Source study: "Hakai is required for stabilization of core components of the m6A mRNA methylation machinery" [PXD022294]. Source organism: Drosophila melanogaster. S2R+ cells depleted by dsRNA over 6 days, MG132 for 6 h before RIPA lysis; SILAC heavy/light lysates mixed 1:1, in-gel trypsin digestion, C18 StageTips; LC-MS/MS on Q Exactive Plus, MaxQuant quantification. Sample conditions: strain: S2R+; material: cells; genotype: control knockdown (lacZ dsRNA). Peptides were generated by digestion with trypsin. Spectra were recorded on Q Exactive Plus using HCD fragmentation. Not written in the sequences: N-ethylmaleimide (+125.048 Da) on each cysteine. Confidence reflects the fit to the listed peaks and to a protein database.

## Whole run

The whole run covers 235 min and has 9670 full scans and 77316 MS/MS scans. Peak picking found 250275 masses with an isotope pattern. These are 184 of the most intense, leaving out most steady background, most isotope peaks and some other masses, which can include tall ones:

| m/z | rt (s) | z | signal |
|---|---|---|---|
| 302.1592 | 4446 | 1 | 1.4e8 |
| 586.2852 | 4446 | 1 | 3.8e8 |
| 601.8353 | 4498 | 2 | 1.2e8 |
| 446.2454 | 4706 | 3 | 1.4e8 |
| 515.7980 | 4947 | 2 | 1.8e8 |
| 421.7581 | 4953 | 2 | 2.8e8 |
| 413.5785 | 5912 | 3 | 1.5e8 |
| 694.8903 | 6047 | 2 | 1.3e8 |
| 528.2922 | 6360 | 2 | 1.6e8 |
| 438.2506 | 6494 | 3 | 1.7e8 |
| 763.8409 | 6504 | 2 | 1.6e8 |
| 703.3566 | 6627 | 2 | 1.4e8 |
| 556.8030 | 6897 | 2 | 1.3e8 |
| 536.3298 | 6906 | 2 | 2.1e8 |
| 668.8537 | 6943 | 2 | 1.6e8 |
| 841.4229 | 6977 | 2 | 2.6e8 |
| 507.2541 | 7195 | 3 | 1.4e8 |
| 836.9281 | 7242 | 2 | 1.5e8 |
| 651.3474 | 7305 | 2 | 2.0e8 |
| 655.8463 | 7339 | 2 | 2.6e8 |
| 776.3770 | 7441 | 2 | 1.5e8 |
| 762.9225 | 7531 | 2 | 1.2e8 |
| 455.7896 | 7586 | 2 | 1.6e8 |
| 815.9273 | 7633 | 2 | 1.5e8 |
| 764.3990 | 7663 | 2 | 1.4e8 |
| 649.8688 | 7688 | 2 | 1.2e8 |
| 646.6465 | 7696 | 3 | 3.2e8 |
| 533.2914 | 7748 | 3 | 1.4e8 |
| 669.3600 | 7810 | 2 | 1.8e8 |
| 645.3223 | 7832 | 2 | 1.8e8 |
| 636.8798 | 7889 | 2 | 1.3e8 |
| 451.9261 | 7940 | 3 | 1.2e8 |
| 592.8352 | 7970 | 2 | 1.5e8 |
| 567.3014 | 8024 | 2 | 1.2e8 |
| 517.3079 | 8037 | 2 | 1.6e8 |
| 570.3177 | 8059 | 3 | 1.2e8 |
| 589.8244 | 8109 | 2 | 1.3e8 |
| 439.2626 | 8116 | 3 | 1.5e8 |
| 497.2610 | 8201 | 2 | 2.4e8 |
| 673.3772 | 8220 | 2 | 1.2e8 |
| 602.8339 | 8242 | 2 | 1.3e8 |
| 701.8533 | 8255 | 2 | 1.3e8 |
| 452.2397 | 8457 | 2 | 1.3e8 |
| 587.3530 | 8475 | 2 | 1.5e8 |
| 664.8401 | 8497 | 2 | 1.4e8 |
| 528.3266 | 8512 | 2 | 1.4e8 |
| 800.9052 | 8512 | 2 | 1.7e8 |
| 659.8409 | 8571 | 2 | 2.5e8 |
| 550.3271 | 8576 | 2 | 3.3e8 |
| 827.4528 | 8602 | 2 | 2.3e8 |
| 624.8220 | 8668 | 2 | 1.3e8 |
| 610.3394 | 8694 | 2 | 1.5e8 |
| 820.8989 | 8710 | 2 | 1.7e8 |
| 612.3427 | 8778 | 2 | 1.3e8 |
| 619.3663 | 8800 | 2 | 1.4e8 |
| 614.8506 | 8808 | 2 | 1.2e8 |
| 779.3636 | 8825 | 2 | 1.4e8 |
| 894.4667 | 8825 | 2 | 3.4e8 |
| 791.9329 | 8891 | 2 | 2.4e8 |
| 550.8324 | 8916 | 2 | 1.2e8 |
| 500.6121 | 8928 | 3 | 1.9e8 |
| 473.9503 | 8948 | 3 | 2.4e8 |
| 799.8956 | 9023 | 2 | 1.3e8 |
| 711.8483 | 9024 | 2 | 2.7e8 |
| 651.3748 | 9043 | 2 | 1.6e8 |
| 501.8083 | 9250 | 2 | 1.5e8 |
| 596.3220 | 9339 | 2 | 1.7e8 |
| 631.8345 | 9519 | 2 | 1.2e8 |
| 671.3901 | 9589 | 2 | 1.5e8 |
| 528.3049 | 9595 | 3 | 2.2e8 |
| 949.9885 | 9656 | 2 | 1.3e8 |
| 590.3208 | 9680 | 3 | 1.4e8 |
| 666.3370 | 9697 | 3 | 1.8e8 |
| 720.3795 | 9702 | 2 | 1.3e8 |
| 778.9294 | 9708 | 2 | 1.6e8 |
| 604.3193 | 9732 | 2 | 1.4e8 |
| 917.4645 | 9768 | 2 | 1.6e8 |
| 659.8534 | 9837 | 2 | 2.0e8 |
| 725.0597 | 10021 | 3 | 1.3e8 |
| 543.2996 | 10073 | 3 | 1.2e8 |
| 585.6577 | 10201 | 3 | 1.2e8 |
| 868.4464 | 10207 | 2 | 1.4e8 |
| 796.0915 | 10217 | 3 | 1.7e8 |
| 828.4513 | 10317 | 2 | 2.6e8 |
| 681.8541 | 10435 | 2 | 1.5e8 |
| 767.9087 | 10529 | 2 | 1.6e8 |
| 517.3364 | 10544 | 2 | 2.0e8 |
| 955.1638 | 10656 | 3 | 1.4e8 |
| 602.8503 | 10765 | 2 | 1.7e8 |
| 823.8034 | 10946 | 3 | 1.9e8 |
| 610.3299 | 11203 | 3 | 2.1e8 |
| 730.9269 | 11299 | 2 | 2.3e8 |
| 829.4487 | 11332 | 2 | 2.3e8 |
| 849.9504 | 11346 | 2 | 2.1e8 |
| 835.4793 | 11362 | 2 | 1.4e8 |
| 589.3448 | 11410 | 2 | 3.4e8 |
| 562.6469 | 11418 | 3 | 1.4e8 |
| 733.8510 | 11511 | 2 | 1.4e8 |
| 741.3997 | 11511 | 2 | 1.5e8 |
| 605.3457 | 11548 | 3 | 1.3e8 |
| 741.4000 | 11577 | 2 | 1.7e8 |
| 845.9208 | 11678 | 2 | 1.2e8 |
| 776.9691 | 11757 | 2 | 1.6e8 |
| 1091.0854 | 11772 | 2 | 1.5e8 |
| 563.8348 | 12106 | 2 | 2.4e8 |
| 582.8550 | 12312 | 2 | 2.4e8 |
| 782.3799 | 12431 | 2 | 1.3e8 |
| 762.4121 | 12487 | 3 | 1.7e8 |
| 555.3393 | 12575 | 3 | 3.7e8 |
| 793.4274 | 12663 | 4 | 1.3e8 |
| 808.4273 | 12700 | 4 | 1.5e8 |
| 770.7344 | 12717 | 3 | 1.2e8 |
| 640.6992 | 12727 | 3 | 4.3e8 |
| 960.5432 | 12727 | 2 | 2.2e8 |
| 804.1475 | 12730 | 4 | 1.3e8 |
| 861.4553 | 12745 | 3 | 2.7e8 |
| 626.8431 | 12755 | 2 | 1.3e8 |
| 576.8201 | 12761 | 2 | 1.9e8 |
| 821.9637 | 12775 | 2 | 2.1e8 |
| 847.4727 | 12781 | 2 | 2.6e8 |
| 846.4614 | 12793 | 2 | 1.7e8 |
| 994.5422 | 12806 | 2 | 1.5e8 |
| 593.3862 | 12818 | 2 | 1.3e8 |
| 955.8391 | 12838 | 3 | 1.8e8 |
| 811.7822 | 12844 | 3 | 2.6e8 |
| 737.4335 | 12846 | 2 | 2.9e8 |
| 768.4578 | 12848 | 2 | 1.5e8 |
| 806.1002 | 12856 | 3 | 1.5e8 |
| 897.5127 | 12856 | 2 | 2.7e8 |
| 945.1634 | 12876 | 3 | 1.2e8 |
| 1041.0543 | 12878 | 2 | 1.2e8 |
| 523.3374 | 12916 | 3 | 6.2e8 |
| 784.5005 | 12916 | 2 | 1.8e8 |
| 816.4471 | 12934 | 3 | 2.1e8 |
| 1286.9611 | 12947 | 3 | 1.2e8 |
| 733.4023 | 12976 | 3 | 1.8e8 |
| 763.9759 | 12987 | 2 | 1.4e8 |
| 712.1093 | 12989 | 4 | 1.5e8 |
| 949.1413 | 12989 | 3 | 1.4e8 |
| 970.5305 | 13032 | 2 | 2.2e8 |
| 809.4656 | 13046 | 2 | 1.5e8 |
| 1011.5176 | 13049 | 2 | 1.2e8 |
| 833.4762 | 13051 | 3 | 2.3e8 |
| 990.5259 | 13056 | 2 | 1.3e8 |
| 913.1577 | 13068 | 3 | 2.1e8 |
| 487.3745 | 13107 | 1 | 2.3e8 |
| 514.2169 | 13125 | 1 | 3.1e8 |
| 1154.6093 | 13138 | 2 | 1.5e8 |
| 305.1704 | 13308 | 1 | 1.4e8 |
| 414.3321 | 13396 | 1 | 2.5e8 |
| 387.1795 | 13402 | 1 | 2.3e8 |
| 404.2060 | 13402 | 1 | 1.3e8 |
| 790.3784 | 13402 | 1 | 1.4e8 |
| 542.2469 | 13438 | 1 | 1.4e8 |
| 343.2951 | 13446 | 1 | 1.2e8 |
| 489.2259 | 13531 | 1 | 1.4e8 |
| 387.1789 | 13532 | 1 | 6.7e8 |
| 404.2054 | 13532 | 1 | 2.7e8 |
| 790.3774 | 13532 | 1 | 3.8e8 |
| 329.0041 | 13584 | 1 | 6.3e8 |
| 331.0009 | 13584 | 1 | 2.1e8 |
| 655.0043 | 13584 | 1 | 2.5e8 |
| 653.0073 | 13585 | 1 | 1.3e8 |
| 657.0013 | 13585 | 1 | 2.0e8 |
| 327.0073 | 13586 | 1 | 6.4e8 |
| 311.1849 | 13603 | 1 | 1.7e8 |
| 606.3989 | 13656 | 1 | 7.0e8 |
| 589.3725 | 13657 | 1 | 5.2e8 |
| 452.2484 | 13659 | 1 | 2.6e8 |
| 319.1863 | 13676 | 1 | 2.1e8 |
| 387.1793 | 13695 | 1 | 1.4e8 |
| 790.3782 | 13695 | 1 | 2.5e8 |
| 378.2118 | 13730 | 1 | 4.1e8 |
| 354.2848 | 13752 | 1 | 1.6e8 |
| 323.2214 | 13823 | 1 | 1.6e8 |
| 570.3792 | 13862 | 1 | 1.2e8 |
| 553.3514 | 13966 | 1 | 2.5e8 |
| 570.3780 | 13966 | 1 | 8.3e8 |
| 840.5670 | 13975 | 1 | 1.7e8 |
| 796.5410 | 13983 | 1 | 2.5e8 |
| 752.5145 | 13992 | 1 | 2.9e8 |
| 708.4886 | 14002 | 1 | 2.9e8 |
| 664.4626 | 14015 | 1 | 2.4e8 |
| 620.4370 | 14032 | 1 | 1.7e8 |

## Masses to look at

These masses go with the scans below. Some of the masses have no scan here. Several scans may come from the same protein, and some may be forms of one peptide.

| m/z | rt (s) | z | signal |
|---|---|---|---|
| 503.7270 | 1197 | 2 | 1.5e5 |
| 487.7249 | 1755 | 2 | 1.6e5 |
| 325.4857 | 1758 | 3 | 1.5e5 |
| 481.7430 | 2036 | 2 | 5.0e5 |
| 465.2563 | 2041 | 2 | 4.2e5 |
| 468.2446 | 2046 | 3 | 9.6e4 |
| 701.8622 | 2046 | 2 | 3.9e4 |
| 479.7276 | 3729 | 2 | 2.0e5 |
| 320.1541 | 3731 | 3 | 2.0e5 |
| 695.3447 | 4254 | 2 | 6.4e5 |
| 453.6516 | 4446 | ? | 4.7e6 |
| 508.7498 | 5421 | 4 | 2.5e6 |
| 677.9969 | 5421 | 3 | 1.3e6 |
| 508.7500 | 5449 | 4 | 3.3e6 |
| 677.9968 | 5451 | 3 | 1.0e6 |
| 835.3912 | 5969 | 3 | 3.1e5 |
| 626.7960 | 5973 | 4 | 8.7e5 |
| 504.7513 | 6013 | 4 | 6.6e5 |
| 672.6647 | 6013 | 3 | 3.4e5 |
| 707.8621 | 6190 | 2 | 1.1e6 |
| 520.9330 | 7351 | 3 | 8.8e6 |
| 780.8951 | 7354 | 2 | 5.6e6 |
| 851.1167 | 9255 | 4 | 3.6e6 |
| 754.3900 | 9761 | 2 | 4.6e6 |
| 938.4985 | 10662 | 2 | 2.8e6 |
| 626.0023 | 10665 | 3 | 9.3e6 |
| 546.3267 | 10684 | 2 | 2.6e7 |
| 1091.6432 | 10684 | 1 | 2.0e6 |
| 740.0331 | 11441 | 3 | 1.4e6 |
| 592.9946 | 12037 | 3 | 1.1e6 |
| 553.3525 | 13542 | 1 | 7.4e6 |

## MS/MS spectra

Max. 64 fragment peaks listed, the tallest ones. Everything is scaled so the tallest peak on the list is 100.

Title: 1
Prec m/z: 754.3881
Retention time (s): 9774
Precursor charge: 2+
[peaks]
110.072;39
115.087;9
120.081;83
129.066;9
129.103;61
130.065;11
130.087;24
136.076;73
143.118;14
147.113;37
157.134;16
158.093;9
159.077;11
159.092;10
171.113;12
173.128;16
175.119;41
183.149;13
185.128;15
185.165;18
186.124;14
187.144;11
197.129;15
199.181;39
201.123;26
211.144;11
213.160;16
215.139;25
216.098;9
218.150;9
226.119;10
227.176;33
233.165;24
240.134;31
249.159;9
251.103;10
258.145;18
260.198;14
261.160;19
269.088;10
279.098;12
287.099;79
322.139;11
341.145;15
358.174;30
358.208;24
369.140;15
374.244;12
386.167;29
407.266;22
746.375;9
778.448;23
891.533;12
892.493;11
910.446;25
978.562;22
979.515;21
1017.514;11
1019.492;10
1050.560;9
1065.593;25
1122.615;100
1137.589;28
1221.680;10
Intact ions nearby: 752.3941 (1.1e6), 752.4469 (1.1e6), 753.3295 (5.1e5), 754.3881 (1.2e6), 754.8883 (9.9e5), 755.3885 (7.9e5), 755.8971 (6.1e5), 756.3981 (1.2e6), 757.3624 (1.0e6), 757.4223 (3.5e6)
Candidate: N(deam)GNVGSSLSNGIFLK, probability 85%; alternatively NGN(deam)VGSSLSNGIFLK, probability 10%
These differ only in where the modification sits.
Protein: Nuclear pore complex protein Nup154 (Nup154, Q9V463)
Matched peaks (best match):
147.113  y1 +K
260.198  y2 +L
407.266  y3 +F
778.448  y7
891.533  y8 +L
978.562  y9 +S
1065.593  y10 +S
1122.615  y11 +G
1221.680  y12 +V
287.099  b3 +N(deam)GN
386.167  b4 +V
129.103  y1-H2O
130.087  y1-NH3
269.088  b3-H2O
369.140  b4-NH3
358.174  a4
374.244  int IFL
120.081  immonium F

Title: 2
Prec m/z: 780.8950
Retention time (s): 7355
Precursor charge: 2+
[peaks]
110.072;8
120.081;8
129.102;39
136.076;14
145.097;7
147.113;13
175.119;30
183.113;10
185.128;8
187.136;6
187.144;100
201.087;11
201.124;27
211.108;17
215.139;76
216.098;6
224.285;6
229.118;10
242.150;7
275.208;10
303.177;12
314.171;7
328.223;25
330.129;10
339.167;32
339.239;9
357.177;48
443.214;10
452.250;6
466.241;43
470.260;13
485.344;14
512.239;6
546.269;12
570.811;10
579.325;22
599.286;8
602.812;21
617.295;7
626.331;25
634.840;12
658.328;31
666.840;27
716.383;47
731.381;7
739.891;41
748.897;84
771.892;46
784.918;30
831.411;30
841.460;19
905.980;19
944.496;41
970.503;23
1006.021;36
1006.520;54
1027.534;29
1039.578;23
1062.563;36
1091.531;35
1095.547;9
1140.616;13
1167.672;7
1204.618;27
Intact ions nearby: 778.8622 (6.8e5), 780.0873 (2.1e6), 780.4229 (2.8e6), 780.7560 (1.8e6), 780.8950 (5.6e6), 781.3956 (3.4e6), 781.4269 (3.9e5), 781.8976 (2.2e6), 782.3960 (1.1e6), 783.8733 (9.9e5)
Candidate: EVQLM(ox)LDHIYQR, probability 99%
Protein: Nuclear pore complex protein Nup154 (Nup154, Q9V463)
Matched peaks:
175.119  y1 +R
303.177  y2 +Q
466.241  y3 +Y
579.325  y4 +I
716.383  y5 +H
831.411  y6 +D
944.496  y7 +L
1091.531  y8 +M(ox)
546.269  y8++
1204.618  y9 +L
602.812  y9++
666.840  y10++ +Q
229.118  b2 +EV
357.177  b3 +Q
470.260  b4 +L
617.295  b5 +M(ox)
1095.547  b9
1027.534  y8-CH4SO
1140.616  y9-CH4SO
570.811  y9-CH4SO++
634.840  y10-CH4SO++
658.328  y10-NH3++
211.108  b2-H2O
339.167  b3-H2O
452.250  b4-H2O
599.286  b5-H2O
201.124  a2
748.897  precursor-CH4SO++
771.892  precursor-H2O++
242.150  int QL
110.072  immonium H
136.076  immonium Y
Likely co-fragmented peptide: TLLAEEISQADKPQAEEPLKK (3+, m/z 780.09): y1 147.113, b2 215.139, y2 275.208, b3 328.223, y4 485.344, y9 1039.578, y10 1167.672

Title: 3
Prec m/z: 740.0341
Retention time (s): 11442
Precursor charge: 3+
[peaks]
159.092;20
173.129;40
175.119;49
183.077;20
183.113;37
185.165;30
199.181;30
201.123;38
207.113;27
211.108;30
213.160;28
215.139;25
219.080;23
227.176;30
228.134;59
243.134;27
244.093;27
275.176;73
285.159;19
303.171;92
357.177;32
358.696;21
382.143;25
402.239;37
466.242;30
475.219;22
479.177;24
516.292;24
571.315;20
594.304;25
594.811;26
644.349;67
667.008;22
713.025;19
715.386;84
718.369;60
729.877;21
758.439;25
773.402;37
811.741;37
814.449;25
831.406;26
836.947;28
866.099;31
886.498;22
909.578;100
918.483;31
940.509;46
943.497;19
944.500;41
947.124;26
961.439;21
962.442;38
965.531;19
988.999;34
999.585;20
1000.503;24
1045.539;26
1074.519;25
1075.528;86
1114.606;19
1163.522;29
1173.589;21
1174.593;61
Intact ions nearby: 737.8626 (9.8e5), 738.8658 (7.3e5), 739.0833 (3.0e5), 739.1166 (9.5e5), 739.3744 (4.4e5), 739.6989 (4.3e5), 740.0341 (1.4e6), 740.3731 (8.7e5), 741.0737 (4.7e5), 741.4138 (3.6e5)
Candidate: M(ox)AYYKEVQLMLDHIYQR picked at isotope +1, probability 99%
Protein: Nuclear pore complex protein Nup154 (Nup154, Q9V463)
Matched peaks:
175.119  y1 +R
466.242  y3 +YQ
358.696  y5++ +HI
831.406  y6 +D
944.500  y7 +L
1075.528  y8 +M
594.811  y9++ +L
836.947  y13++
918.483  y14++ +Y
667.008  y15+++ +Y
219.080  b2 +M(ox)A
382.143  b3 +Y
718.369  precursor-CH4SO+++

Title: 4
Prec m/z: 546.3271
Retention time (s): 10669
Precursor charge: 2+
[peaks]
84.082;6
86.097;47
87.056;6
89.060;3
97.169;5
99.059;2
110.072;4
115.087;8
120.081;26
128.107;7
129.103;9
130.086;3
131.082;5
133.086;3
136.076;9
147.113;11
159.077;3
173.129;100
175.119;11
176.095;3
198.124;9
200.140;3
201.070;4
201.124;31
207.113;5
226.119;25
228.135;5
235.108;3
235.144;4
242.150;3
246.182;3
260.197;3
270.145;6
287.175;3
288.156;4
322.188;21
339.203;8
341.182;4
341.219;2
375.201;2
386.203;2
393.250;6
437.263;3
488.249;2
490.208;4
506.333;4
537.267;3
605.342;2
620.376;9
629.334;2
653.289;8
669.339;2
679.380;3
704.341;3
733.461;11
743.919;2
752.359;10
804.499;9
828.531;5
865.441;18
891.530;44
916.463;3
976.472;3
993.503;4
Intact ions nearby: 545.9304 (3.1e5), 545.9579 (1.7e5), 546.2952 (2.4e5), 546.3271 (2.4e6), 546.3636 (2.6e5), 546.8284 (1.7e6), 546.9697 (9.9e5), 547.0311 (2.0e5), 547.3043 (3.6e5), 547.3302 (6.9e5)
Candidate: SLSALNLFVK, probability 99%
Protein: Nuclear pore complex protein Nup154 (Nup154, Q9V463)
Matched peaks:
147.113  y1 +K
246.182  y2 +V
393.250  y3 +F
506.333  y4 +L
620.376  y5 +N
733.461  y6 +L
804.499  y7 +A
891.530  y8 +S
201.124  b2 +SL
288.156  b3 +S
129.103  y1-H2O
130.086  y1-NH3
437.263  y8-H2O++
270.145  b3-H2O
341.182  b4-H2O
173.129  a2
131.082  int SA-CO
159.077  int SA
200.140  int LN-CO
228.135  int LN
341.219  int LNL
375.201  int NLF
386.203  int SALN
84.082  immonium K-NH3
86.097  immonium L/I
87.056  immonium N
120.081  immonium F

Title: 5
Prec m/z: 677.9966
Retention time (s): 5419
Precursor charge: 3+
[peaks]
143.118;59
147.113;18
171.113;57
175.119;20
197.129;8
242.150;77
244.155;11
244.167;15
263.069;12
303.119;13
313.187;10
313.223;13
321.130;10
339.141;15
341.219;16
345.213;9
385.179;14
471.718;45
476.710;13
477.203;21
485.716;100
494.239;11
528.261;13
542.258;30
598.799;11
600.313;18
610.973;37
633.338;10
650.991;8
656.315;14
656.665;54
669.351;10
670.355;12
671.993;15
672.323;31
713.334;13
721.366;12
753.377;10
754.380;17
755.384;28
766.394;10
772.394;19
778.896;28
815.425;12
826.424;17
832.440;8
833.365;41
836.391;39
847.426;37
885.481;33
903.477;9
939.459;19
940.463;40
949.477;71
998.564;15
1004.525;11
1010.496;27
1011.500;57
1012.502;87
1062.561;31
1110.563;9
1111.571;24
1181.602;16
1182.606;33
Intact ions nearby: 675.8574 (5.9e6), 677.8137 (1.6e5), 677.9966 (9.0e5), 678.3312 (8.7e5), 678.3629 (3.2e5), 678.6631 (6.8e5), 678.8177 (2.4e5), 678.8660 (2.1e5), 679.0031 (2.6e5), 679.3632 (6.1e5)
Candidate: NSHHSQAAHILDNLAM(ox)TR, probability 99%
Protein: Nuclear pore complex protein Nup154 (Nup154, Q9V463)
Matched peaks:
175.119  y1 +R
494.239  y4 +AM(ox)T
721.366  y6 +NL
836.391  y7 +D
949.477  y8 +L
1062.561  y9 +I
600.313  y10++ +H
778.896  y14++
847.426  y15++ +H
610.973  y16+++ +H
339.141  b3 +NSH
833.365  b8
485.716  b9++ +H
542.258  b10++ +I
598.799  b11++ +L
656.315  b12++ +D
713.334  b13++ +N
772.394  y7-CH4SO
885.481  y8-CH4SO
998.564  y9-CH4SO
1181.602  y10-H2O
815.425  y15-CH4SO++
321.130  b3-H2O
476.710  b9-H2O++
656.665  precursor-CH4SO+++
671.993  precursor-H2O+++
672.323  precursor-NH3+++

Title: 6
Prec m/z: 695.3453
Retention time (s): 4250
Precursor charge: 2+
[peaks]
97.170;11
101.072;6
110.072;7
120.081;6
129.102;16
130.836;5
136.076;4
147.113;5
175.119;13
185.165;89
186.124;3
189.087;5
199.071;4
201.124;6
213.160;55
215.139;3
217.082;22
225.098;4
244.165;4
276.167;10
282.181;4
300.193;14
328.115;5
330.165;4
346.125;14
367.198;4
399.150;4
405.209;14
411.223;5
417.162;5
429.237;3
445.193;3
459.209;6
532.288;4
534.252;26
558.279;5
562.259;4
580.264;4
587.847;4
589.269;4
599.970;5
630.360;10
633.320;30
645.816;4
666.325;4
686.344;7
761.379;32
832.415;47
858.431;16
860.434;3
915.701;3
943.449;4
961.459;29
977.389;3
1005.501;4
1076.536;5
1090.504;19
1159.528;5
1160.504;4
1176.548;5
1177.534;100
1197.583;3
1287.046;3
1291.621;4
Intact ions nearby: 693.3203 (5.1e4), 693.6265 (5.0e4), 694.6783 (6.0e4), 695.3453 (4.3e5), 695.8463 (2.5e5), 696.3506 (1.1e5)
Candidate: VLSEQ(deam)AQVEETR, probability 99%
Protein: Nuclear pore complex protein Nup154 (Nup154, Q9V463)
Matched peaks:
175.119  y1 +R
276.167  y2 +T
405.209  y3 +E
534.252  y4 +E
633.320  y5 +V
761.379  y6 +Q
832.415  y7 +A
961.459  y8 +Q(deam)
1090.504  y9 +E
1177.534  y10 +S
589.269  y10++
645.816  y11++ +L
213.160  b2 +VL
300.193  b3 +S
429.237  b4 +E
558.279  b5 +Q(deam)
943.449  y8-H2O
1159.528  y10-H2O
1160.504  y10-NH3
580.264  y10-H2O++
282.181  b3-H2O
411.223  b4-H2O
185.165  a2
686.344  precursor-H2O++
189.087  int SE-CO
199.071  int SE-H2O
201.124  int LS
217.082  int SE
328.115  int SEQ(deam)-H2O
330.165  int LSE
346.125  int SEQ(deam)
417.162  int SEQ(deam)A
459.209  int LSEQ(deam)
101.072  immonium Q

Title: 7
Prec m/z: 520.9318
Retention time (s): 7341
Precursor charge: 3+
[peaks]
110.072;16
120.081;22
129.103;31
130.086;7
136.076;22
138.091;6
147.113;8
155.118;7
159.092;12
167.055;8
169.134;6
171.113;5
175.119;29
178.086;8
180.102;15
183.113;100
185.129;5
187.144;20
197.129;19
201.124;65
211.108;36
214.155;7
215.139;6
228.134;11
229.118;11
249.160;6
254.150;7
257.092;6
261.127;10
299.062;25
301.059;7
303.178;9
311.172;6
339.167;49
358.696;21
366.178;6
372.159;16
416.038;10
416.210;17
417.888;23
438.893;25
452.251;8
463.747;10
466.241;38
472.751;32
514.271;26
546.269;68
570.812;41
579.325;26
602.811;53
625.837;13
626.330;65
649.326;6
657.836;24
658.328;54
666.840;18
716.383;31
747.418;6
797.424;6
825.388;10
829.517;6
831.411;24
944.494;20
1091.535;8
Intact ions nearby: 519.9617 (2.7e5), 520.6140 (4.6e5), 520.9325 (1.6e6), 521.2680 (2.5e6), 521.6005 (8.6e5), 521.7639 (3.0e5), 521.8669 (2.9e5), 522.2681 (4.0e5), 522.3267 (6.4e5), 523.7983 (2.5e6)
Same neutral mass as scan 2, at another charge and at about the same time. The peaks in common include that scan's y4, y5, y6, y7, y8, y8++, y9++ and y10++.
Candidate: EVQLM(ox)LDHIYQR, probability 99%
Protein: Nuclear pore complex protein Nup154 (Nup154, Q9V463)
Matched peaks:
175.119  y1 +R
303.178  y2 +Q
466.241  y3 +Y
579.325  y4 +I
716.383  y5 +H
358.696  y5++
831.411  y6 +D
416.210  y6++
944.494  y7 +L
472.751  y7++
1091.535  y8 +M(ox)
546.269  y8++
602.811  y9++ +L
666.840  y10++ +Q
229.118  b2 +EV
463.747  y7-H2O++
514.271  y8-CH4SO++
570.812  y9-CH4SO++
657.836  y10-H2O++
658.328  y10-NH3++
211.108  b2-H2O
339.167  b3-H2O
452.251  b4-H2O
201.124  a2
228.134  int VQ
261.127  int LM(ox)
366.178  int LDH
110.072  immonium H
136.076  immonium Y

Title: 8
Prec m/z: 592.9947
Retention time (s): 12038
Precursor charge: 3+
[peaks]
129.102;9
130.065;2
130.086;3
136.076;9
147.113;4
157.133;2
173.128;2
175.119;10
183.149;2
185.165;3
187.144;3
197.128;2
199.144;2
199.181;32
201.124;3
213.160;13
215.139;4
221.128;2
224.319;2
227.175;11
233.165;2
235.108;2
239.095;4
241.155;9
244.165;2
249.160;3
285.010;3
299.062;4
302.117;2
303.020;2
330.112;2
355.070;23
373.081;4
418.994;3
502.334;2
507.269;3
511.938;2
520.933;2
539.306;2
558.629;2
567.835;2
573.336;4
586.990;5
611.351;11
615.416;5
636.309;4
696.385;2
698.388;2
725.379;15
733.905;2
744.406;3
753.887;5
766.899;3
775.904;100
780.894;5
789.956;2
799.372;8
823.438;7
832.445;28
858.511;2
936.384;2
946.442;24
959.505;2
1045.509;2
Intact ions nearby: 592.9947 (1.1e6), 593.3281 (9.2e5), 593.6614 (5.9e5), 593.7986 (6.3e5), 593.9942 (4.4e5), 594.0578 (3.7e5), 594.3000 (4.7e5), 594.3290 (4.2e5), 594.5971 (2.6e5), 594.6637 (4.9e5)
Candidate: LLTCSTFRDLLITR, probability 99%
Protein: Nuclear pore complex protein Nup154 (Nup154, Q9V463)
Matched peaks:
175.119  y1 +R
502.334  y4 +LIT
615.416  y5 +L
567.835  y9++
611.351  y10++ +S
725.379  y11++ +C
775.904  y12++ +T
832.445  y13++ +L
227.175  b2 +LL
766.899  y12-H2O++
823.438  y13-H2O++
199.181  a2
586.990  precursor-H2O+++
187.144  int LT-CO
197.128  int LT-H2O
215.139  int LT
302.117  int TC-CO
330.112  int TC

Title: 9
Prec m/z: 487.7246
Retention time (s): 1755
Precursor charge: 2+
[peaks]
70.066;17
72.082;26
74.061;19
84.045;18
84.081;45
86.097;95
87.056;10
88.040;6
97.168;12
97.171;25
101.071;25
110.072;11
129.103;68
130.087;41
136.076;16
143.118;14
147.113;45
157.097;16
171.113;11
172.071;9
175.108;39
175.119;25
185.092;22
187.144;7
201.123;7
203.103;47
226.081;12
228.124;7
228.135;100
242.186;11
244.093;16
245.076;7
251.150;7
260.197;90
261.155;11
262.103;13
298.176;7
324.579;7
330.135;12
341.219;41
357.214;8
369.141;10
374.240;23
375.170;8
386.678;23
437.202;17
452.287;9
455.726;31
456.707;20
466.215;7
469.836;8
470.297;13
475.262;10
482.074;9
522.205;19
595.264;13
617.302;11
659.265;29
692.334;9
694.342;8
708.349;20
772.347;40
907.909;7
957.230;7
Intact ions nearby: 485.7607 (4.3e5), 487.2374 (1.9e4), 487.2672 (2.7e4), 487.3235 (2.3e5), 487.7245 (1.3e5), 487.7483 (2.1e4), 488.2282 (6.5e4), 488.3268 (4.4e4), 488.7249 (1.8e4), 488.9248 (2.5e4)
Candidate: TTLHM(ox)CK, probability 99%
Protein: Nuclear pore complex protein Nup154 (Nup154, Q9V463)
Matched peaks:
147.113  y1 +K
375.170  y2 +C
522.205  y3 +M(ox)
659.265  y4 +H
330.135  y4++
772.347  y5 +L
386.678  y5++
437.202  y6++ +T
203.103  b2 +TT
129.103  y1-H2O
130.087  y1-NH3
595.264  y4-CH4SO
708.349  y5-CH4SO
185.092  b2-H2O
298.176  b3-H2O
74.061  a1
175.108  a2
455.726  precursor-CH4SO++
84.081  immonium K-NH3
86.097  immonium L/I
110.072  immonium H

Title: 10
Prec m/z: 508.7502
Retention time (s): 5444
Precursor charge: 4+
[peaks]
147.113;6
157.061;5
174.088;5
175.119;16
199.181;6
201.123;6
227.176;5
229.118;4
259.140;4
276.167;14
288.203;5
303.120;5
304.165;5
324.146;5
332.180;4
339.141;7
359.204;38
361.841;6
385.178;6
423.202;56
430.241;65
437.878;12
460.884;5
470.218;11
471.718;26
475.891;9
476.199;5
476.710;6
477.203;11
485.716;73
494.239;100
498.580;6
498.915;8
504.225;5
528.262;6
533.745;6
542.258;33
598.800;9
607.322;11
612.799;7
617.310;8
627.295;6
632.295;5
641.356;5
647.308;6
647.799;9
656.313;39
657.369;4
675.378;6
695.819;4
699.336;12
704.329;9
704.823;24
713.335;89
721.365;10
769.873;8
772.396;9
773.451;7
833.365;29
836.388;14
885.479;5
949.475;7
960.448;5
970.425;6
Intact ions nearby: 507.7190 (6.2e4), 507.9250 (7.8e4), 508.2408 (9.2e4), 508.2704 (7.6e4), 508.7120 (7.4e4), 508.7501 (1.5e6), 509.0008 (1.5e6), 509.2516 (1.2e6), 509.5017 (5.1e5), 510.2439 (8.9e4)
Same neutral mass as scan 5, in a different charge state and at about the same time. The peaks in common include scan 5's b11++, b12++, b13++, y1, y4, y6, y7 and y8.
Candidate: NSHHSQAAHILDNLAM(ox)TR, probability 99%
Protein: Nuclear pore complex protein Nup154 (Nup154, Q9V463)
Matched peaks:
175.119  y1 +R
276.167  y2 +T
423.202  y3 +M(ox)
494.239  y4 +A
607.322  y5 +L
304.165  y5++
721.365  y6 +N
836.388  y7 +D
949.475  y8 +L
339.141  b3 +NSH
476.199  b4 +H
833.365  b8
970.425  b9 +H
485.716  b9++
324.146  b9+++
542.258  b10++ +I
361.841  b10+++
598.800  b11++ +L
656.313  b12++ +D
437.878  b12+++
713.335  b13++ +N
475.891  b13+++
769.873  b14++ +L
259.140  y2-NH3
359.204  y3-CH4SO
430.241  y4-CH4SO
657.369  y6-CH4SO
772.396  y7-CH4SO
885.479  y8-CH4SO
476.710  b9-H2O++
533.745  b10-NH3++
647.308  b12-H2O++
647.799  b12-NH3++
704.823  b13-NH3++
174.088  a2
199.181  int IL-CO
201.123  int LD-CO
227.176  int IL
229.118  int LD

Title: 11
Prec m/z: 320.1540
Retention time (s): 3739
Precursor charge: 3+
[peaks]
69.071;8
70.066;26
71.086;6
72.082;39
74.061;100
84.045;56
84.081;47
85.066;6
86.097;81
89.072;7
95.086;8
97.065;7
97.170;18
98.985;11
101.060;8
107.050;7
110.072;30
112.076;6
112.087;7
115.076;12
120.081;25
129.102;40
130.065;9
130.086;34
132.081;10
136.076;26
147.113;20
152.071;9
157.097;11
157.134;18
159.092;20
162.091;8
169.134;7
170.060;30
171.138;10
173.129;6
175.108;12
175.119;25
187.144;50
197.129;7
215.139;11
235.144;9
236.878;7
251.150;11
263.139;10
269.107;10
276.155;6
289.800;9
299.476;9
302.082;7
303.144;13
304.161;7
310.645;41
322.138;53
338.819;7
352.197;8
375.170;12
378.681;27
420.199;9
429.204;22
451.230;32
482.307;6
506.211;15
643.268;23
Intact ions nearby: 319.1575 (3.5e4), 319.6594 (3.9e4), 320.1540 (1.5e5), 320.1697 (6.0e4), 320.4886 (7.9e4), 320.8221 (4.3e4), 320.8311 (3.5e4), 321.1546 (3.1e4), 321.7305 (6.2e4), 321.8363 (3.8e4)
Relative to scan 9, the neutral mass is about 15.99 Da lighter. Recurring here: scan 9's y1 and y2. Shifted by that mass, divided by the ion's charge: scan 9's y3 to 506.211, y4 to 643.268, y4++ to 322.138, y5++ to 378.681, y6++ to 429.204.
Candidate: TTLHMCK, probability 99%
Protein: Nuclear pore complex protein Nup154 (Nup154, Q9V463)
Matched peaks:
147.113  y1 +K
74.061  y1++
375.170  y2 +C
506.211  y3 +M
643.268  y4 +H
322.138  y4++
378.681  y5++ +L
429.204  y6++ +T
129.102  y1-H2O
130.086  y1-NH3
420.199  y6-H2O++
175.108  a2
352.197  int TLH
84.081  immonium K-NH3
86.097  immonium L/I
110.072  immonium H

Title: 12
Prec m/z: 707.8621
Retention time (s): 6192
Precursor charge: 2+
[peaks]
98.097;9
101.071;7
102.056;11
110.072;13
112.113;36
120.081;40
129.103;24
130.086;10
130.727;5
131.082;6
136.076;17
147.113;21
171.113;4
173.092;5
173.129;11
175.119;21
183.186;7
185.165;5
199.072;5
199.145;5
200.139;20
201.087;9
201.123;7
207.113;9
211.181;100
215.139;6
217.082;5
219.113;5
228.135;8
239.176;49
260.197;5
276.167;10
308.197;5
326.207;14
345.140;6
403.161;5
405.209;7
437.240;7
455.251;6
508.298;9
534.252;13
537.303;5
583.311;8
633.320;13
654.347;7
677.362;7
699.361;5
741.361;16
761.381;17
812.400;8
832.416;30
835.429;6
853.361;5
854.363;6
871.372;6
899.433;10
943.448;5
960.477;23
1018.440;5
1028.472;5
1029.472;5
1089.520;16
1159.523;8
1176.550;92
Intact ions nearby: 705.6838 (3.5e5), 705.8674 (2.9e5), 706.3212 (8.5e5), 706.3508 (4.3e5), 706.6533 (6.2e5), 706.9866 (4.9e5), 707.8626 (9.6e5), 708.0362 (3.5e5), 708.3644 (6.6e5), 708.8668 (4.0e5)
Relative to scan 6, the neutral mass is about 25.03 Da heavier. The peaks in common include scan 6's y1, y2, y3, y4, y5, y6 and y7. Moved by the same mass: scan 6's b5 to 583.311.
Candidate: (+26)-VLSEQAQVEETR, probability 80%; alternatively anything else, probability 20%
Protein: Nuclear pore complex protein Nup154 (Nup154, Q9V463), if the peptide is right
Matched peaks:
175.119  y1 +R
276.167  y2 +T
405.209  y3 +E
534.252  y4 +E
633.320  y5 +V
761.381  y6 +Q
832.416  y7 +A
960.477  y8 +Q
1089.520  y9 +E
1176.550  y10 +S
239.176  b2 +(+26)-VL
326.207  b3 +S
455.251  b4 +E
583.311  b5 +Q
654.347  b6 +A
943.448  y8-NH3
1159.523  y10-NH3
308.197  b3-H2O
437.240  b4-H2O
98.097  a1
211.181  a2
173.129  int LS-CO
199.072  int SE-H2O
200.139  int QV-CO
201.123  int LS
217.082  int SE
228.135  int QV
345.140  int SEQ
101.071  immonium Q
102.056  immonium E

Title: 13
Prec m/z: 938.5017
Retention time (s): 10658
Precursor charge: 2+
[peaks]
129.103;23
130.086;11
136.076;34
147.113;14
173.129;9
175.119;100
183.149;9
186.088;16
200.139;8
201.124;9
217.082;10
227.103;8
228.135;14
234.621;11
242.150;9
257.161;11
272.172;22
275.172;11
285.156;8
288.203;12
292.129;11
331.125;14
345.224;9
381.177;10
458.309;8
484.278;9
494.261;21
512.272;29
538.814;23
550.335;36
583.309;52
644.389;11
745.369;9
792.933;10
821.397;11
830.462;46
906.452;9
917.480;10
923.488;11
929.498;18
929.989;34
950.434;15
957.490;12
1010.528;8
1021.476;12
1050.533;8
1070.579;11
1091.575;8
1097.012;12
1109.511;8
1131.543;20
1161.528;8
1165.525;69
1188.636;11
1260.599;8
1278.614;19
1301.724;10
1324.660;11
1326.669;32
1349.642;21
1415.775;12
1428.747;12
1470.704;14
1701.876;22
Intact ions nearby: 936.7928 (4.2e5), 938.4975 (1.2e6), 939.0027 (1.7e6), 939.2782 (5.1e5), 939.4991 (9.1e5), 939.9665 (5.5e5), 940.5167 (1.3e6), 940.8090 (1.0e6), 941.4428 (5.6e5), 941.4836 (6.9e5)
Candidate: SENINLEQRIEYLVR, probability 90%
Protein: Nuclear pore complex protein Nup154 (Nup154, Q9V463)
Matched peaks:
175.119  y1 +R
550.335  y4 +YLV
538.814  y8++
830.462  y13++
217.082  b2 +SE
331.125  b3 +N
1326.669  b11
745.369  b12++ +Y
1701.876  b14 +LV
257.161  y2-NH3
1188.636  y9-NH3
1301.724  y10-NH3
1415.775  y11-NH3
929.498  precursor-H2O++
929.989  precursor-NH3++
136.076  immonium Y
Likely co-fragmented peptide: QISSIAIGSAEGFNQAER (2+, m/z 939.47): b2 242.150, y8 950.434, y9 1021.476, y11 1165.525, y12 1278.614, y13 1349.642

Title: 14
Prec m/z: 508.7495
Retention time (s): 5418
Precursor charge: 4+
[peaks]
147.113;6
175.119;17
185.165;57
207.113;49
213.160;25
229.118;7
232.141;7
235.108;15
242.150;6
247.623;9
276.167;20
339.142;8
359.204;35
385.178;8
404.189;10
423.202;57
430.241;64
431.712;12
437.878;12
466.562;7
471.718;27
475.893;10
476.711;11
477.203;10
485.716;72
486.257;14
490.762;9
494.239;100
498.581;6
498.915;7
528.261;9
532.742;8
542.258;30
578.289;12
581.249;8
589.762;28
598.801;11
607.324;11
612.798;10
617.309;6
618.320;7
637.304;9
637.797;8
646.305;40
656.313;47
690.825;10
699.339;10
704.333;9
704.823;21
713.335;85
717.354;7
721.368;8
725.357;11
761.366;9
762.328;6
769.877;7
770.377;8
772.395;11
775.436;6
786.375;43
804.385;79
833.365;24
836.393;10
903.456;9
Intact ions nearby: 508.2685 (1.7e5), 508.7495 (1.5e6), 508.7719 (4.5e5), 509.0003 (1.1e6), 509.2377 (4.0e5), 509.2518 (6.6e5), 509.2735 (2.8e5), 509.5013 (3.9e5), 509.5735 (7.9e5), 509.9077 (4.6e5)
The same neutral mass as scan 5, at another charge and at about the same time. Shared peaks include scan 5's b10++, b11++, b12++, b13++, y1, y4, y6 and y7.
Candidate: NSHHSQAAHILDNLAM(ox)TR, probability 99%
Protein: Nuclear pore complex protein Nup154 (Nup154, Q9V463)
Matched peaks:
175.119  y1 +R
276.167  y2 +T
423.202  y3 +M(ox)
494.239  y4 +A
247.623  y4++
607.324  y5 +L
721.368  y6 +N
836.393  y7 +D
339.142  b3 +NSH
762.328  b7
833.365  b8 +A
485.716  b9++ +H
542.258  b10++ +I
598.801  b11++ +L
656.313  b12++ +D
437.878  b12+++
713.335  b13++ +N
475.893  b13+++
769.877  b14++ +L
359.204  y3-CH4SO
430.241  y4-CH4SO
704.333  y6-NH3
772.395  y7-CH4SO
770.377  y14-NH3++
476.711  b9-H2O++
477.203  b9-NH3++
704.823  b13-NH3++
761.366  b14-NH3++
229.118  int LD

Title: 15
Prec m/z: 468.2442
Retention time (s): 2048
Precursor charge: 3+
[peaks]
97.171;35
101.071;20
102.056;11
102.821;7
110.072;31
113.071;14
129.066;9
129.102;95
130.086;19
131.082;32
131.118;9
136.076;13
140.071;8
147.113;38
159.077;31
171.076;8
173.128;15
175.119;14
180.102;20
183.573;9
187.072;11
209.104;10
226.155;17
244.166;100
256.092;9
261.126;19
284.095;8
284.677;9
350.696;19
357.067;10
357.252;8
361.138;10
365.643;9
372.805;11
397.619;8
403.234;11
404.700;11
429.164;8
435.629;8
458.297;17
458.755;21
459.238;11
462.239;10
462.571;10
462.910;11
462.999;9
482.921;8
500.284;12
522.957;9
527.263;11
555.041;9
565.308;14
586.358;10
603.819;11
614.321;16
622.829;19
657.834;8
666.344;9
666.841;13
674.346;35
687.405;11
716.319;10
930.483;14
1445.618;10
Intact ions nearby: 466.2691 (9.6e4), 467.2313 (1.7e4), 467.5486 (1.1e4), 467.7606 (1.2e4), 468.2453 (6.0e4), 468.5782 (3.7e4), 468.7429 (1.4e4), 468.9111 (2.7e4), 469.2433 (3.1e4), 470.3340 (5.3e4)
Candidate: ASDAKN(deam)GATQTIPK, probability 95%
Protein: Nuclear pore complex protein Nup154 (Nup154, Q9V463)
Matched peaks:
147.113  y1 +K
244.166  y2 +P
357.252  y3 +I
458.297  y4 +T
586.358  y5 +Q
687.405  y6 +T
930.483  y9 +N(deam)GA
565.308  y11++ +AK
622.829  y12++ +D
666.344  y13++ +S
159.077  b2 +AS
716.319  b8
129.102  y1-H2O
130.086  y1-NH3
226.155  y2-H2O
284.677  y5-H2O++
614.321  y12-NH3++
657.834  y13-NH3++
256.092  b3-H2O
131.082  a2
462.239  precursor-H2O+++
462.571  precursor-NH3+++
101.071  immonium Q
462.910  precursor-NH3+++ isotope
666.841  y13++ isotope

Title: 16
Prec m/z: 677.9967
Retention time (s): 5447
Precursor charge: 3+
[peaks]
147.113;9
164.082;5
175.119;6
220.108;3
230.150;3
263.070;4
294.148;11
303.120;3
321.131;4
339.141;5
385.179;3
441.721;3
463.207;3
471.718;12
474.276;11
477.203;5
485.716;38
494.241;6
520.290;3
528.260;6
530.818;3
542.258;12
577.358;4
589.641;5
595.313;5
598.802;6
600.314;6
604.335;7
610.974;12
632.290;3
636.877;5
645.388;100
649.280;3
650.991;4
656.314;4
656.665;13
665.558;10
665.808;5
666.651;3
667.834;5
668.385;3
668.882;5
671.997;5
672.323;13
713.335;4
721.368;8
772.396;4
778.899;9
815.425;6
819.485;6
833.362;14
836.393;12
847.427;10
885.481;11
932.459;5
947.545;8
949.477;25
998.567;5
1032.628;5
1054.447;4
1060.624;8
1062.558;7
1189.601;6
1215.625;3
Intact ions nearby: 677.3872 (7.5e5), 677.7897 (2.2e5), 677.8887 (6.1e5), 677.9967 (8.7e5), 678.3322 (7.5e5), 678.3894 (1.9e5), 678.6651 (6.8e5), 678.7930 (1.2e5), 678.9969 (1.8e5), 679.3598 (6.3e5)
The same precursor as scan 5 and at about the same time. The peaks in common include scan 5's y6, y7, y8, y9, y10++, y14++, y15++ and y16+++.
Candidate: NSHHSQAAHILDNLAM(ox)TR, probability 99%
Protein: Nuclear pore complex protein Nup154 (Nup154, Q9V463)
Matched peaks:
175.119  y1 +R
494.241  y4 +AM(ox)T
721.368  y6 +NL
836.393  y7 +D
949.477  y8 +L
1062.558  y9 +I
600.314  y10++ +H
778.899  y14++
847.427  y15++ +H
610.974  y16+++ +H
339.141  b3 +NSH
833.362  b8
485.716  b9++ +H
542.258  b10++ +I
598.802  b11++ +L
656.314  b12++ +D
713.335  b13++ +N
772.396  y7-CH4SO
885.481  y8-CH4SO
932.459  y8-NH3
998.567  y9-CH4SO
815.425  y15-CH4SO++
321.131  b3-H2O
656.665  precursor-CH4SO+++
671.997  precursor-H2O+++
672.323  precursor-NH3+++

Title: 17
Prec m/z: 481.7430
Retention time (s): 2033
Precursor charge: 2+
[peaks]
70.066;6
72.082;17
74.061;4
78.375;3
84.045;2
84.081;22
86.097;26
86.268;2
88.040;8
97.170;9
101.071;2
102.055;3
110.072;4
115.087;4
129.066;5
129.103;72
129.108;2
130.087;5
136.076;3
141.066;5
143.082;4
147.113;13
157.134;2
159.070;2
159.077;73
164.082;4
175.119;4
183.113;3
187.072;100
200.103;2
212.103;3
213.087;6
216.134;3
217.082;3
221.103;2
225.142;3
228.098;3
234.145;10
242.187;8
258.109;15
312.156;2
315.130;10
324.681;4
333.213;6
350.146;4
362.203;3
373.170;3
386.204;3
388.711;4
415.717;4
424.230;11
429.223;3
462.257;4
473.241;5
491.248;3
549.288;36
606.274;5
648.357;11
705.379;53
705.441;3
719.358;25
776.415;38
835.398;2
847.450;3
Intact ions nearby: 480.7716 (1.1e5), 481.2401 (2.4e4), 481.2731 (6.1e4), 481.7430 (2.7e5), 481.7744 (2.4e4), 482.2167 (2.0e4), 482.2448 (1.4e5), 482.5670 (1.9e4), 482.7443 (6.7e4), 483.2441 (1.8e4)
Candidate: DAAGVSEVSK, probability 99%
Protein: Nuclear pore complex protein Nup154 (Nup154, Q9V463)
Matched peaks:
147.113  y1 +K
234.145  y2 +S
333.213  y3 +V
462.257  y4 +E
549.288  y5 +S
648.357  y6 +V
324.681  y6++
705.379  y7 +G
776.415  y8 +A
388.711  y8++
847.450  y9 +A
424.230  y9++
187.072  b2 +DA
258.109  b3 +A
315.130  b4 +G
129.103  y1-H2O
130.087  y1-NH3
216.134  y2-H2O
415.717  y9-NH3++
88.040  a1
159.077  a2
101.071  int AG-CO
115.087  int AA-CO
129.066  int AG
143.082  int AA
200.103  int AAG
217.082  int SE
373.170  int GVSE
72.082  immonium V
84.045  immonium E-H2O
84.081  immonium K-NH3
102.055  immonium E
Likely co-fragmented peptide: LKLDETNK (2+, m/z 480.77): b2 242.187, y3 362.203, y4 491.248, y5 606.274, y6 719.358

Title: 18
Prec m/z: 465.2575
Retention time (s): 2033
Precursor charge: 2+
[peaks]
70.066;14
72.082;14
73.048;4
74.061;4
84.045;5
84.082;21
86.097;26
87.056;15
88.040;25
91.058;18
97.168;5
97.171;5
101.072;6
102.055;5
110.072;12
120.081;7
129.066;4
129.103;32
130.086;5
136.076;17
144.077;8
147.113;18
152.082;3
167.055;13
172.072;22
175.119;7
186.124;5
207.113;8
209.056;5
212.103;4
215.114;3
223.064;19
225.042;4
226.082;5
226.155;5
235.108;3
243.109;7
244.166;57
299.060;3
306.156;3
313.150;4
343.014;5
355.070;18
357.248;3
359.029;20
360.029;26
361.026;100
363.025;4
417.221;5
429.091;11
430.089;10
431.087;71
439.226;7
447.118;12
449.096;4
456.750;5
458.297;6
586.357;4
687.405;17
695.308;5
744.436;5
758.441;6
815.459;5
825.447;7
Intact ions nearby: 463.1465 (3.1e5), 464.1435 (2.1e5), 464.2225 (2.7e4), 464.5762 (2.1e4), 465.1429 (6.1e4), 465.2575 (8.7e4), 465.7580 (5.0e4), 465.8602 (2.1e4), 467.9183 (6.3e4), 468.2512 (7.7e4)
Relative to scan 15, this peptide measures about 473.21 Da lighter. Recurring here: that scan's y1, y2, y3, y4, y5 and y6. Moved by the same mass: scan 15's b8 to 243.109 (b3 here).
Candidate: NGATQTIPK, probability 99%
Protein: Nuclear pore complex protein Nup154 (Nup154, Q9V463)
Matched peaks:
147.113  y1 +K
244.166  y2 +P
357.248  y3 +I
458.297  y4 +T
586.357  y5 +Q
687.405  y6 +T
758.441  y7 +A
815.459  y8 +G
172.072  b2 +NG
243.109  b3 +A
129.103  y1-H2O
130.086  y1-NH3
226.155  y2-H2O
226.082  b3-NH3
87.056  a1
144.077  a2
215.114  a3
70.066  immonium P
74.061  immonium T
84.045  immonium Q-NH3
84.082  immonium K-NH3
86.097  immonium L/I
101.072  immonium Q

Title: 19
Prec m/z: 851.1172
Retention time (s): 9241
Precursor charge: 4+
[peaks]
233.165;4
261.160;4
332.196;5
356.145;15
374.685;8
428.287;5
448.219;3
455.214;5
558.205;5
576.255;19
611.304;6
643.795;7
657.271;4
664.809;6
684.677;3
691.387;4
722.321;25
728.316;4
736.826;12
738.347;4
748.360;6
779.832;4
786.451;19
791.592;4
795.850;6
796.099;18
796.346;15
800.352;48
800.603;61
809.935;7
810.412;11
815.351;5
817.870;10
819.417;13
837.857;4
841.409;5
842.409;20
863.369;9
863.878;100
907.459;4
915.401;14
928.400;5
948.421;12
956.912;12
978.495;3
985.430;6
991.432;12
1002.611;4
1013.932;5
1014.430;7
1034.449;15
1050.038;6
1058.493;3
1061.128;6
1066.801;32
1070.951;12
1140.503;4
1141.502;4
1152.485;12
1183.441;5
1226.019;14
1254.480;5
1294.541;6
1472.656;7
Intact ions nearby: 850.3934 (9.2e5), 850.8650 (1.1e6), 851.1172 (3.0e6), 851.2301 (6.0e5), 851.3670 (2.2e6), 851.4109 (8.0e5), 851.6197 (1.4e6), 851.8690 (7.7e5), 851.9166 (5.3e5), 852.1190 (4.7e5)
Candidate: SDPEEVGVHFYNNGEPADDREGYTCFATR picked at isotope +1, probability 99%
Protein: Nuclear pore complex protein Nup154 (Nup154, Q9V463)
Matched peaks:
664.809  y10++
779.832  y12++ +DD
815.351  y13++ +A
863.878  y14++ +P
576.255  y14+++
928.400  y15++ +E
956.912  y16++ +G
1013.932  y17++ +N
1070.951  y18++ +N
1152.485  y19++ +Y
1226.019  y20++ +F
1294.541  y21++ +H
863.369  y21+++
915.401  y23+++ +GV
948.421  y24+++ +V
991.432  y25+++ +E
1034.449  y26+++ +E
1066.801  y27+++ +P
800.352  y27++++
558.205  b5
657.271  b6 +V
837.857  b15++
356.145  int PEE
455.214  int PEEV
611.304  int PEEVGV
800.603  y27++++ isotope
1014.430  y17++ isotope

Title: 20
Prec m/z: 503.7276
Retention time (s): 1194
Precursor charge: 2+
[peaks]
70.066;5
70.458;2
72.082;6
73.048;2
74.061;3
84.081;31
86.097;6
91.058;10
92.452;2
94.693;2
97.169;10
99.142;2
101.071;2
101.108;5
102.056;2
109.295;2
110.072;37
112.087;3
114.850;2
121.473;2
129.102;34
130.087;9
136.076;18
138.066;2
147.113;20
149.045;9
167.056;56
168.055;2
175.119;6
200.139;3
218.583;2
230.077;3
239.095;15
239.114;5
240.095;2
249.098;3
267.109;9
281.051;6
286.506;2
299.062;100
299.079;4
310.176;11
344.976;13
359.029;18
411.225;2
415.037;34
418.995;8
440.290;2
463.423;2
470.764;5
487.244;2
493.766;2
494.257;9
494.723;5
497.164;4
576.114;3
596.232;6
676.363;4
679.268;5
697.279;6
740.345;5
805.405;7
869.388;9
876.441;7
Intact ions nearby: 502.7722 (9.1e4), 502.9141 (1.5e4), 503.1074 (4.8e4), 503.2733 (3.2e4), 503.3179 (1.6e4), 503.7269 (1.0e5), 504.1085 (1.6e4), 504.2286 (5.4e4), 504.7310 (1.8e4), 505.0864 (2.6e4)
Candidate: HEDDVTYK, probability 99%
Protein: Nuclear pore complex protein Nup154 (Nup154, Q9V463)
Matched peaks:
147.113  y1 +K
310.176  y2 +Y
411.225  y3 +T
740.345  y6 +DDV
869.388  y7 +E
267.109  b2 +HE
497.164  b4 +DD
596.232  b5 +V
697.279  b6 +T
129.102  y1-H2O
130.087  y1-NH3
249.098  b2-H2O
679.268  b6-H2O
239.114  a2
494.723  precursor-H2O++
72.082  immonium V
74.061  immonium T
84.081  immonium K-NH3
101.108  immonium K
102.056  immonium E
110.072  immonium H
136.076  immonium Y

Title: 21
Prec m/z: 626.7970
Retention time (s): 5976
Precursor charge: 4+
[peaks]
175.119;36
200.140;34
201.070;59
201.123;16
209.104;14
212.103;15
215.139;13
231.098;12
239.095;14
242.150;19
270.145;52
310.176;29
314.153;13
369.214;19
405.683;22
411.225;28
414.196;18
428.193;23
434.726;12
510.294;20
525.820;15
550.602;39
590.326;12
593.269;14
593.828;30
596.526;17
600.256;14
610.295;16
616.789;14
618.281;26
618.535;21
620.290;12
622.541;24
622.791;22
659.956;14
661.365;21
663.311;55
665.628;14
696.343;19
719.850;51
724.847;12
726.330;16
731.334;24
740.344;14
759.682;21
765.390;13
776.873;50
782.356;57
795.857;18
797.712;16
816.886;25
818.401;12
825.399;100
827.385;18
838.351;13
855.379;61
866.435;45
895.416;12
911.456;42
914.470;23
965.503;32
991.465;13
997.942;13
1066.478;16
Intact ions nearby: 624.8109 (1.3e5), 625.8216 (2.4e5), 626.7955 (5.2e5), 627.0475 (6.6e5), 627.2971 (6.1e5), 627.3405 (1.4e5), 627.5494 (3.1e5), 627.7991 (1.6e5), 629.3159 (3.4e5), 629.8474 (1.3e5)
Compared with scan 20, this peptide measures about 1497.72 Da heavier. Recurring here: scan 20's y2, y3 and y6.
Candidate: NLRENCPNLYRHEDDVTYK, probability 99%
Protein: Nuclear pore complex protein Nup154 (Nup154, Q9V463)
Matched peaks:
310.176  y2 +YK
411.225  y3 +T
510.294  y4 +V
740.344  y6 +DD
663.311  y10++
719.850  y11++ +L
776.873  y12++ +N
825.399  y13++ +P
550.602  y13+++
759.682  y17+++
855.379  b6
428.193  b6++
1066.478  b8 +PN
818.401  b12++
997.942  b15++ +EDD
665.628  b15+++
816.886  y13-NH3++
610.295  b5-NH3
838.351  b6-NH3
200.140  a2
827.385  a6
622.541  precursor-NH3++++
201.123  int VT
212.103  int PN
622.791  precursor-NH3++++ isotope

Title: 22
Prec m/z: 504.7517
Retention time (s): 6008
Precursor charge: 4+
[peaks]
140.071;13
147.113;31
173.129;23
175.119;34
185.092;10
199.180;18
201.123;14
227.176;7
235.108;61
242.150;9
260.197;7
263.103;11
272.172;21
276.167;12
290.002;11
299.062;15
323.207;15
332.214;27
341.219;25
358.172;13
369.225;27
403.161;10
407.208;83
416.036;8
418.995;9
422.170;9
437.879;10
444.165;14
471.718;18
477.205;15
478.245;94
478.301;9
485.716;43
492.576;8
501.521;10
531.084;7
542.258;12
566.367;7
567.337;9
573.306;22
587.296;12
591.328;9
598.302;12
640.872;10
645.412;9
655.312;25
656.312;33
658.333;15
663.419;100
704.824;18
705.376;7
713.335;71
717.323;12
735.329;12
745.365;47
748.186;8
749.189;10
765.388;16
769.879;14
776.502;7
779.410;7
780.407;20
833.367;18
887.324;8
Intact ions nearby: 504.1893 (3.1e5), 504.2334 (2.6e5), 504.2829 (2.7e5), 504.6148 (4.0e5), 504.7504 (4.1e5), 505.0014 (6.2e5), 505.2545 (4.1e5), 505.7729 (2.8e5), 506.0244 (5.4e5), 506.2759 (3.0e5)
Relative to scan 5, the neutral mass is about 15.99 Da lighter. Shared peaks include that scan's b8, b9++, b10++, b12++, b13++ and y1. Moved by the same mass: that scan's y4 to 478.245, y6 to 705.376.
Candidate: NSHHSQAAHILDNLAMTR, probability 99%
Protein: Nuclear pore complex protein Nup154 (Nup154, Q9V463)
Matched peaks:
175.119  y1 +R
276.167  y2 +T
407.208  y3 +M
478.245  y4 +A
591.328  y5 +L
705.376  y6 +N
833.367  b8
485.716  b9++ +H
542.258  b10++ +I
656.312  b12++ +LD
437.879  b12+++
713.335  b13++ +N
769.879  b14++ +L
477.205  b9-NH3++
704.824  b13-NH3++
358.172  int SQAA
Likely co-fragmented peptide: ETFGSNVIPPKPPK (3+, m/z 504.28): y1 147.113, y3 341.219, y5 566.367, y6 663.419, b7 735.329, y7 776.502

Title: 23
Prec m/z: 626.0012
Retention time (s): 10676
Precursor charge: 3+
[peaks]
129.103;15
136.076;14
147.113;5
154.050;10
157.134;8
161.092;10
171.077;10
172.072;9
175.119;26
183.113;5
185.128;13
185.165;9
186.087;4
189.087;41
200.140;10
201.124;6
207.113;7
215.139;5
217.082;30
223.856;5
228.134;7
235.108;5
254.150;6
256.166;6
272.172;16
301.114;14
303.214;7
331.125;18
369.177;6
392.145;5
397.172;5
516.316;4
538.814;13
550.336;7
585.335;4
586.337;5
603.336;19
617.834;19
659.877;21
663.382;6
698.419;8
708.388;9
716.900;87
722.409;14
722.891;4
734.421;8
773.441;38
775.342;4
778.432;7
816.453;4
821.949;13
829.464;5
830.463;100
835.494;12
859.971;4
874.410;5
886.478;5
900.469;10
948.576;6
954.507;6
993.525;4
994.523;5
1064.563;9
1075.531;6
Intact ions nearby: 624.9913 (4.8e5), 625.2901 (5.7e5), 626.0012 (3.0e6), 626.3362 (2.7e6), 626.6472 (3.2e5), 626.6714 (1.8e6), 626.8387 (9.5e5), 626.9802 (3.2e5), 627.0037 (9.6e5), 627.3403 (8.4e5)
Same neutral mass as scan 13, at another charge and at about the same time. Shared peaks include that scan's b2, b3, y1, y4, y8++ and y13++.
Candidate: SENINLEQRIEYLVR, probability 99%
Protein: Nuclear pore complex protein Nup154 (Nup154, Q9V463)
Matched peaks:
175.119  y1 +R
550.336  y4 +YLV
538.814  y8++
603.336  y9++ +E
659.877  y10++ +L
716.900  y11++ +N
773.441  y12++ +I
830.463  y13++ +N
217.082  b2 +SE
331.125  b3 +N
708.388  y11-NH3++
821.949  y13-NH3++
886.478  y14-NH3++
189.087  a2
200.140  int NI-CO
228.134  int NI
136.076  immonium Y

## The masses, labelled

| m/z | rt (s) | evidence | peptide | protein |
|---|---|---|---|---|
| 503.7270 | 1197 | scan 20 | HEDDVTYK | Nup154 |
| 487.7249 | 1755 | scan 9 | TTLHM(ox)CK | Nup154 |
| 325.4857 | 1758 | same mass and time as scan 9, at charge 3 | TTLHM(ox)CK | Nup154 |
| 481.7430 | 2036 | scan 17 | DAAGVSEVSK | Nup154 |
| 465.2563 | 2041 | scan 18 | NGATQTIPK | Nup154 |
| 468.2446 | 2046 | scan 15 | ASDAKN(deam)GATQTIPK | Nup154 |
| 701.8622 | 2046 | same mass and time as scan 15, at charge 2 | ASDAKN(deam)GATQTIPK | Nup154 |
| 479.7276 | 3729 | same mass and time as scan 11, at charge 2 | TTLHMCK | Nup154 |
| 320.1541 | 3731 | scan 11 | TTLHMCK | Nup154 |
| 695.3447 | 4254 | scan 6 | VLSEQ(deam)AQVEETR | Nup154 |
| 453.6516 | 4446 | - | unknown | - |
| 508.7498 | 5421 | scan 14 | NSHHSQAAHILDNLAM(ox)TR | Nup154 |
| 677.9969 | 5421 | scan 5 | NSHHSQAAHILDNLAM(ox)TR | Nup154 |
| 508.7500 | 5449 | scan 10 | NSHHSQAAHILDNLAM(ox)TR | Nup154 |
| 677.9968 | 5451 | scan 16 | NSHHSQAAHILDNLAM(ox)TR | Nup154 |
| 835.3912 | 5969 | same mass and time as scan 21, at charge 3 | NLRENCPNLYRHEDDVTYK | Nup154 |
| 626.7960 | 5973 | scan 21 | NLRENCPNLYRHEDDVTYK | Nup154 |
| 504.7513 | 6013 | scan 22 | NSHHSQAAHILDNLAMTR | Nup154 |
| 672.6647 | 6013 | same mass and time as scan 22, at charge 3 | NSHHSQAAHILDNLAMTR | Nup154 |
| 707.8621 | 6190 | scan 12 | (+26)-VLSEQAQVEETR (uncertain) | Nup154, if the peptide is right |
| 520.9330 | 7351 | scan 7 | EVQLM(ox)LDHIYQR | Nup154 |
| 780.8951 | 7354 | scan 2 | EVQLM(ox)LDHIYQR | Nup154 |
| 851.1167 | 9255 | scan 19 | SDPEEVGVHFYNNGEPADDREGYTCFATR picked at isotope +1 | Nup154 |
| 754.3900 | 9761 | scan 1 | N(deam)GNVGSSLSNGIFLK (site uncertain) | Nup154 |
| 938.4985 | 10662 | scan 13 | SENINLEQRIEYLVR | Nup154 |
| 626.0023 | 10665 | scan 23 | SENINLEQRIEYLVR | Nup154 |
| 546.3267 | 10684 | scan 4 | SLSALNLFVK | Nup154 |
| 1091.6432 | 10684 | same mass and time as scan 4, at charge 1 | SLSALNLFVK | Nup154 |
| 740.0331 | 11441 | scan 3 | M(ox)AYYKEVQLMLDHIYQR picked at isotope +1 | Nup154 |
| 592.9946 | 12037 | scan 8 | LLTCSTFRDLLITR | Nup154 |
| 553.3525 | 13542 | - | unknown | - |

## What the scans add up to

- Scans 1, 2, 3, 4, 5, 6, 7, 8, 9, 10, 11, 13, 14, 15, 16, 17, 18, 19, 20, 21, 22 and 23: 15 peptides of Nuclear pore complex protein Nup154 (Nup154, Q9V463). These scans cover residues 747-768, 799-812, 830-858, 881-887, 922-967, 988-1001, 1067-1099 and 1106-1120 of its 1365 residues. Scan 12 may belong here too.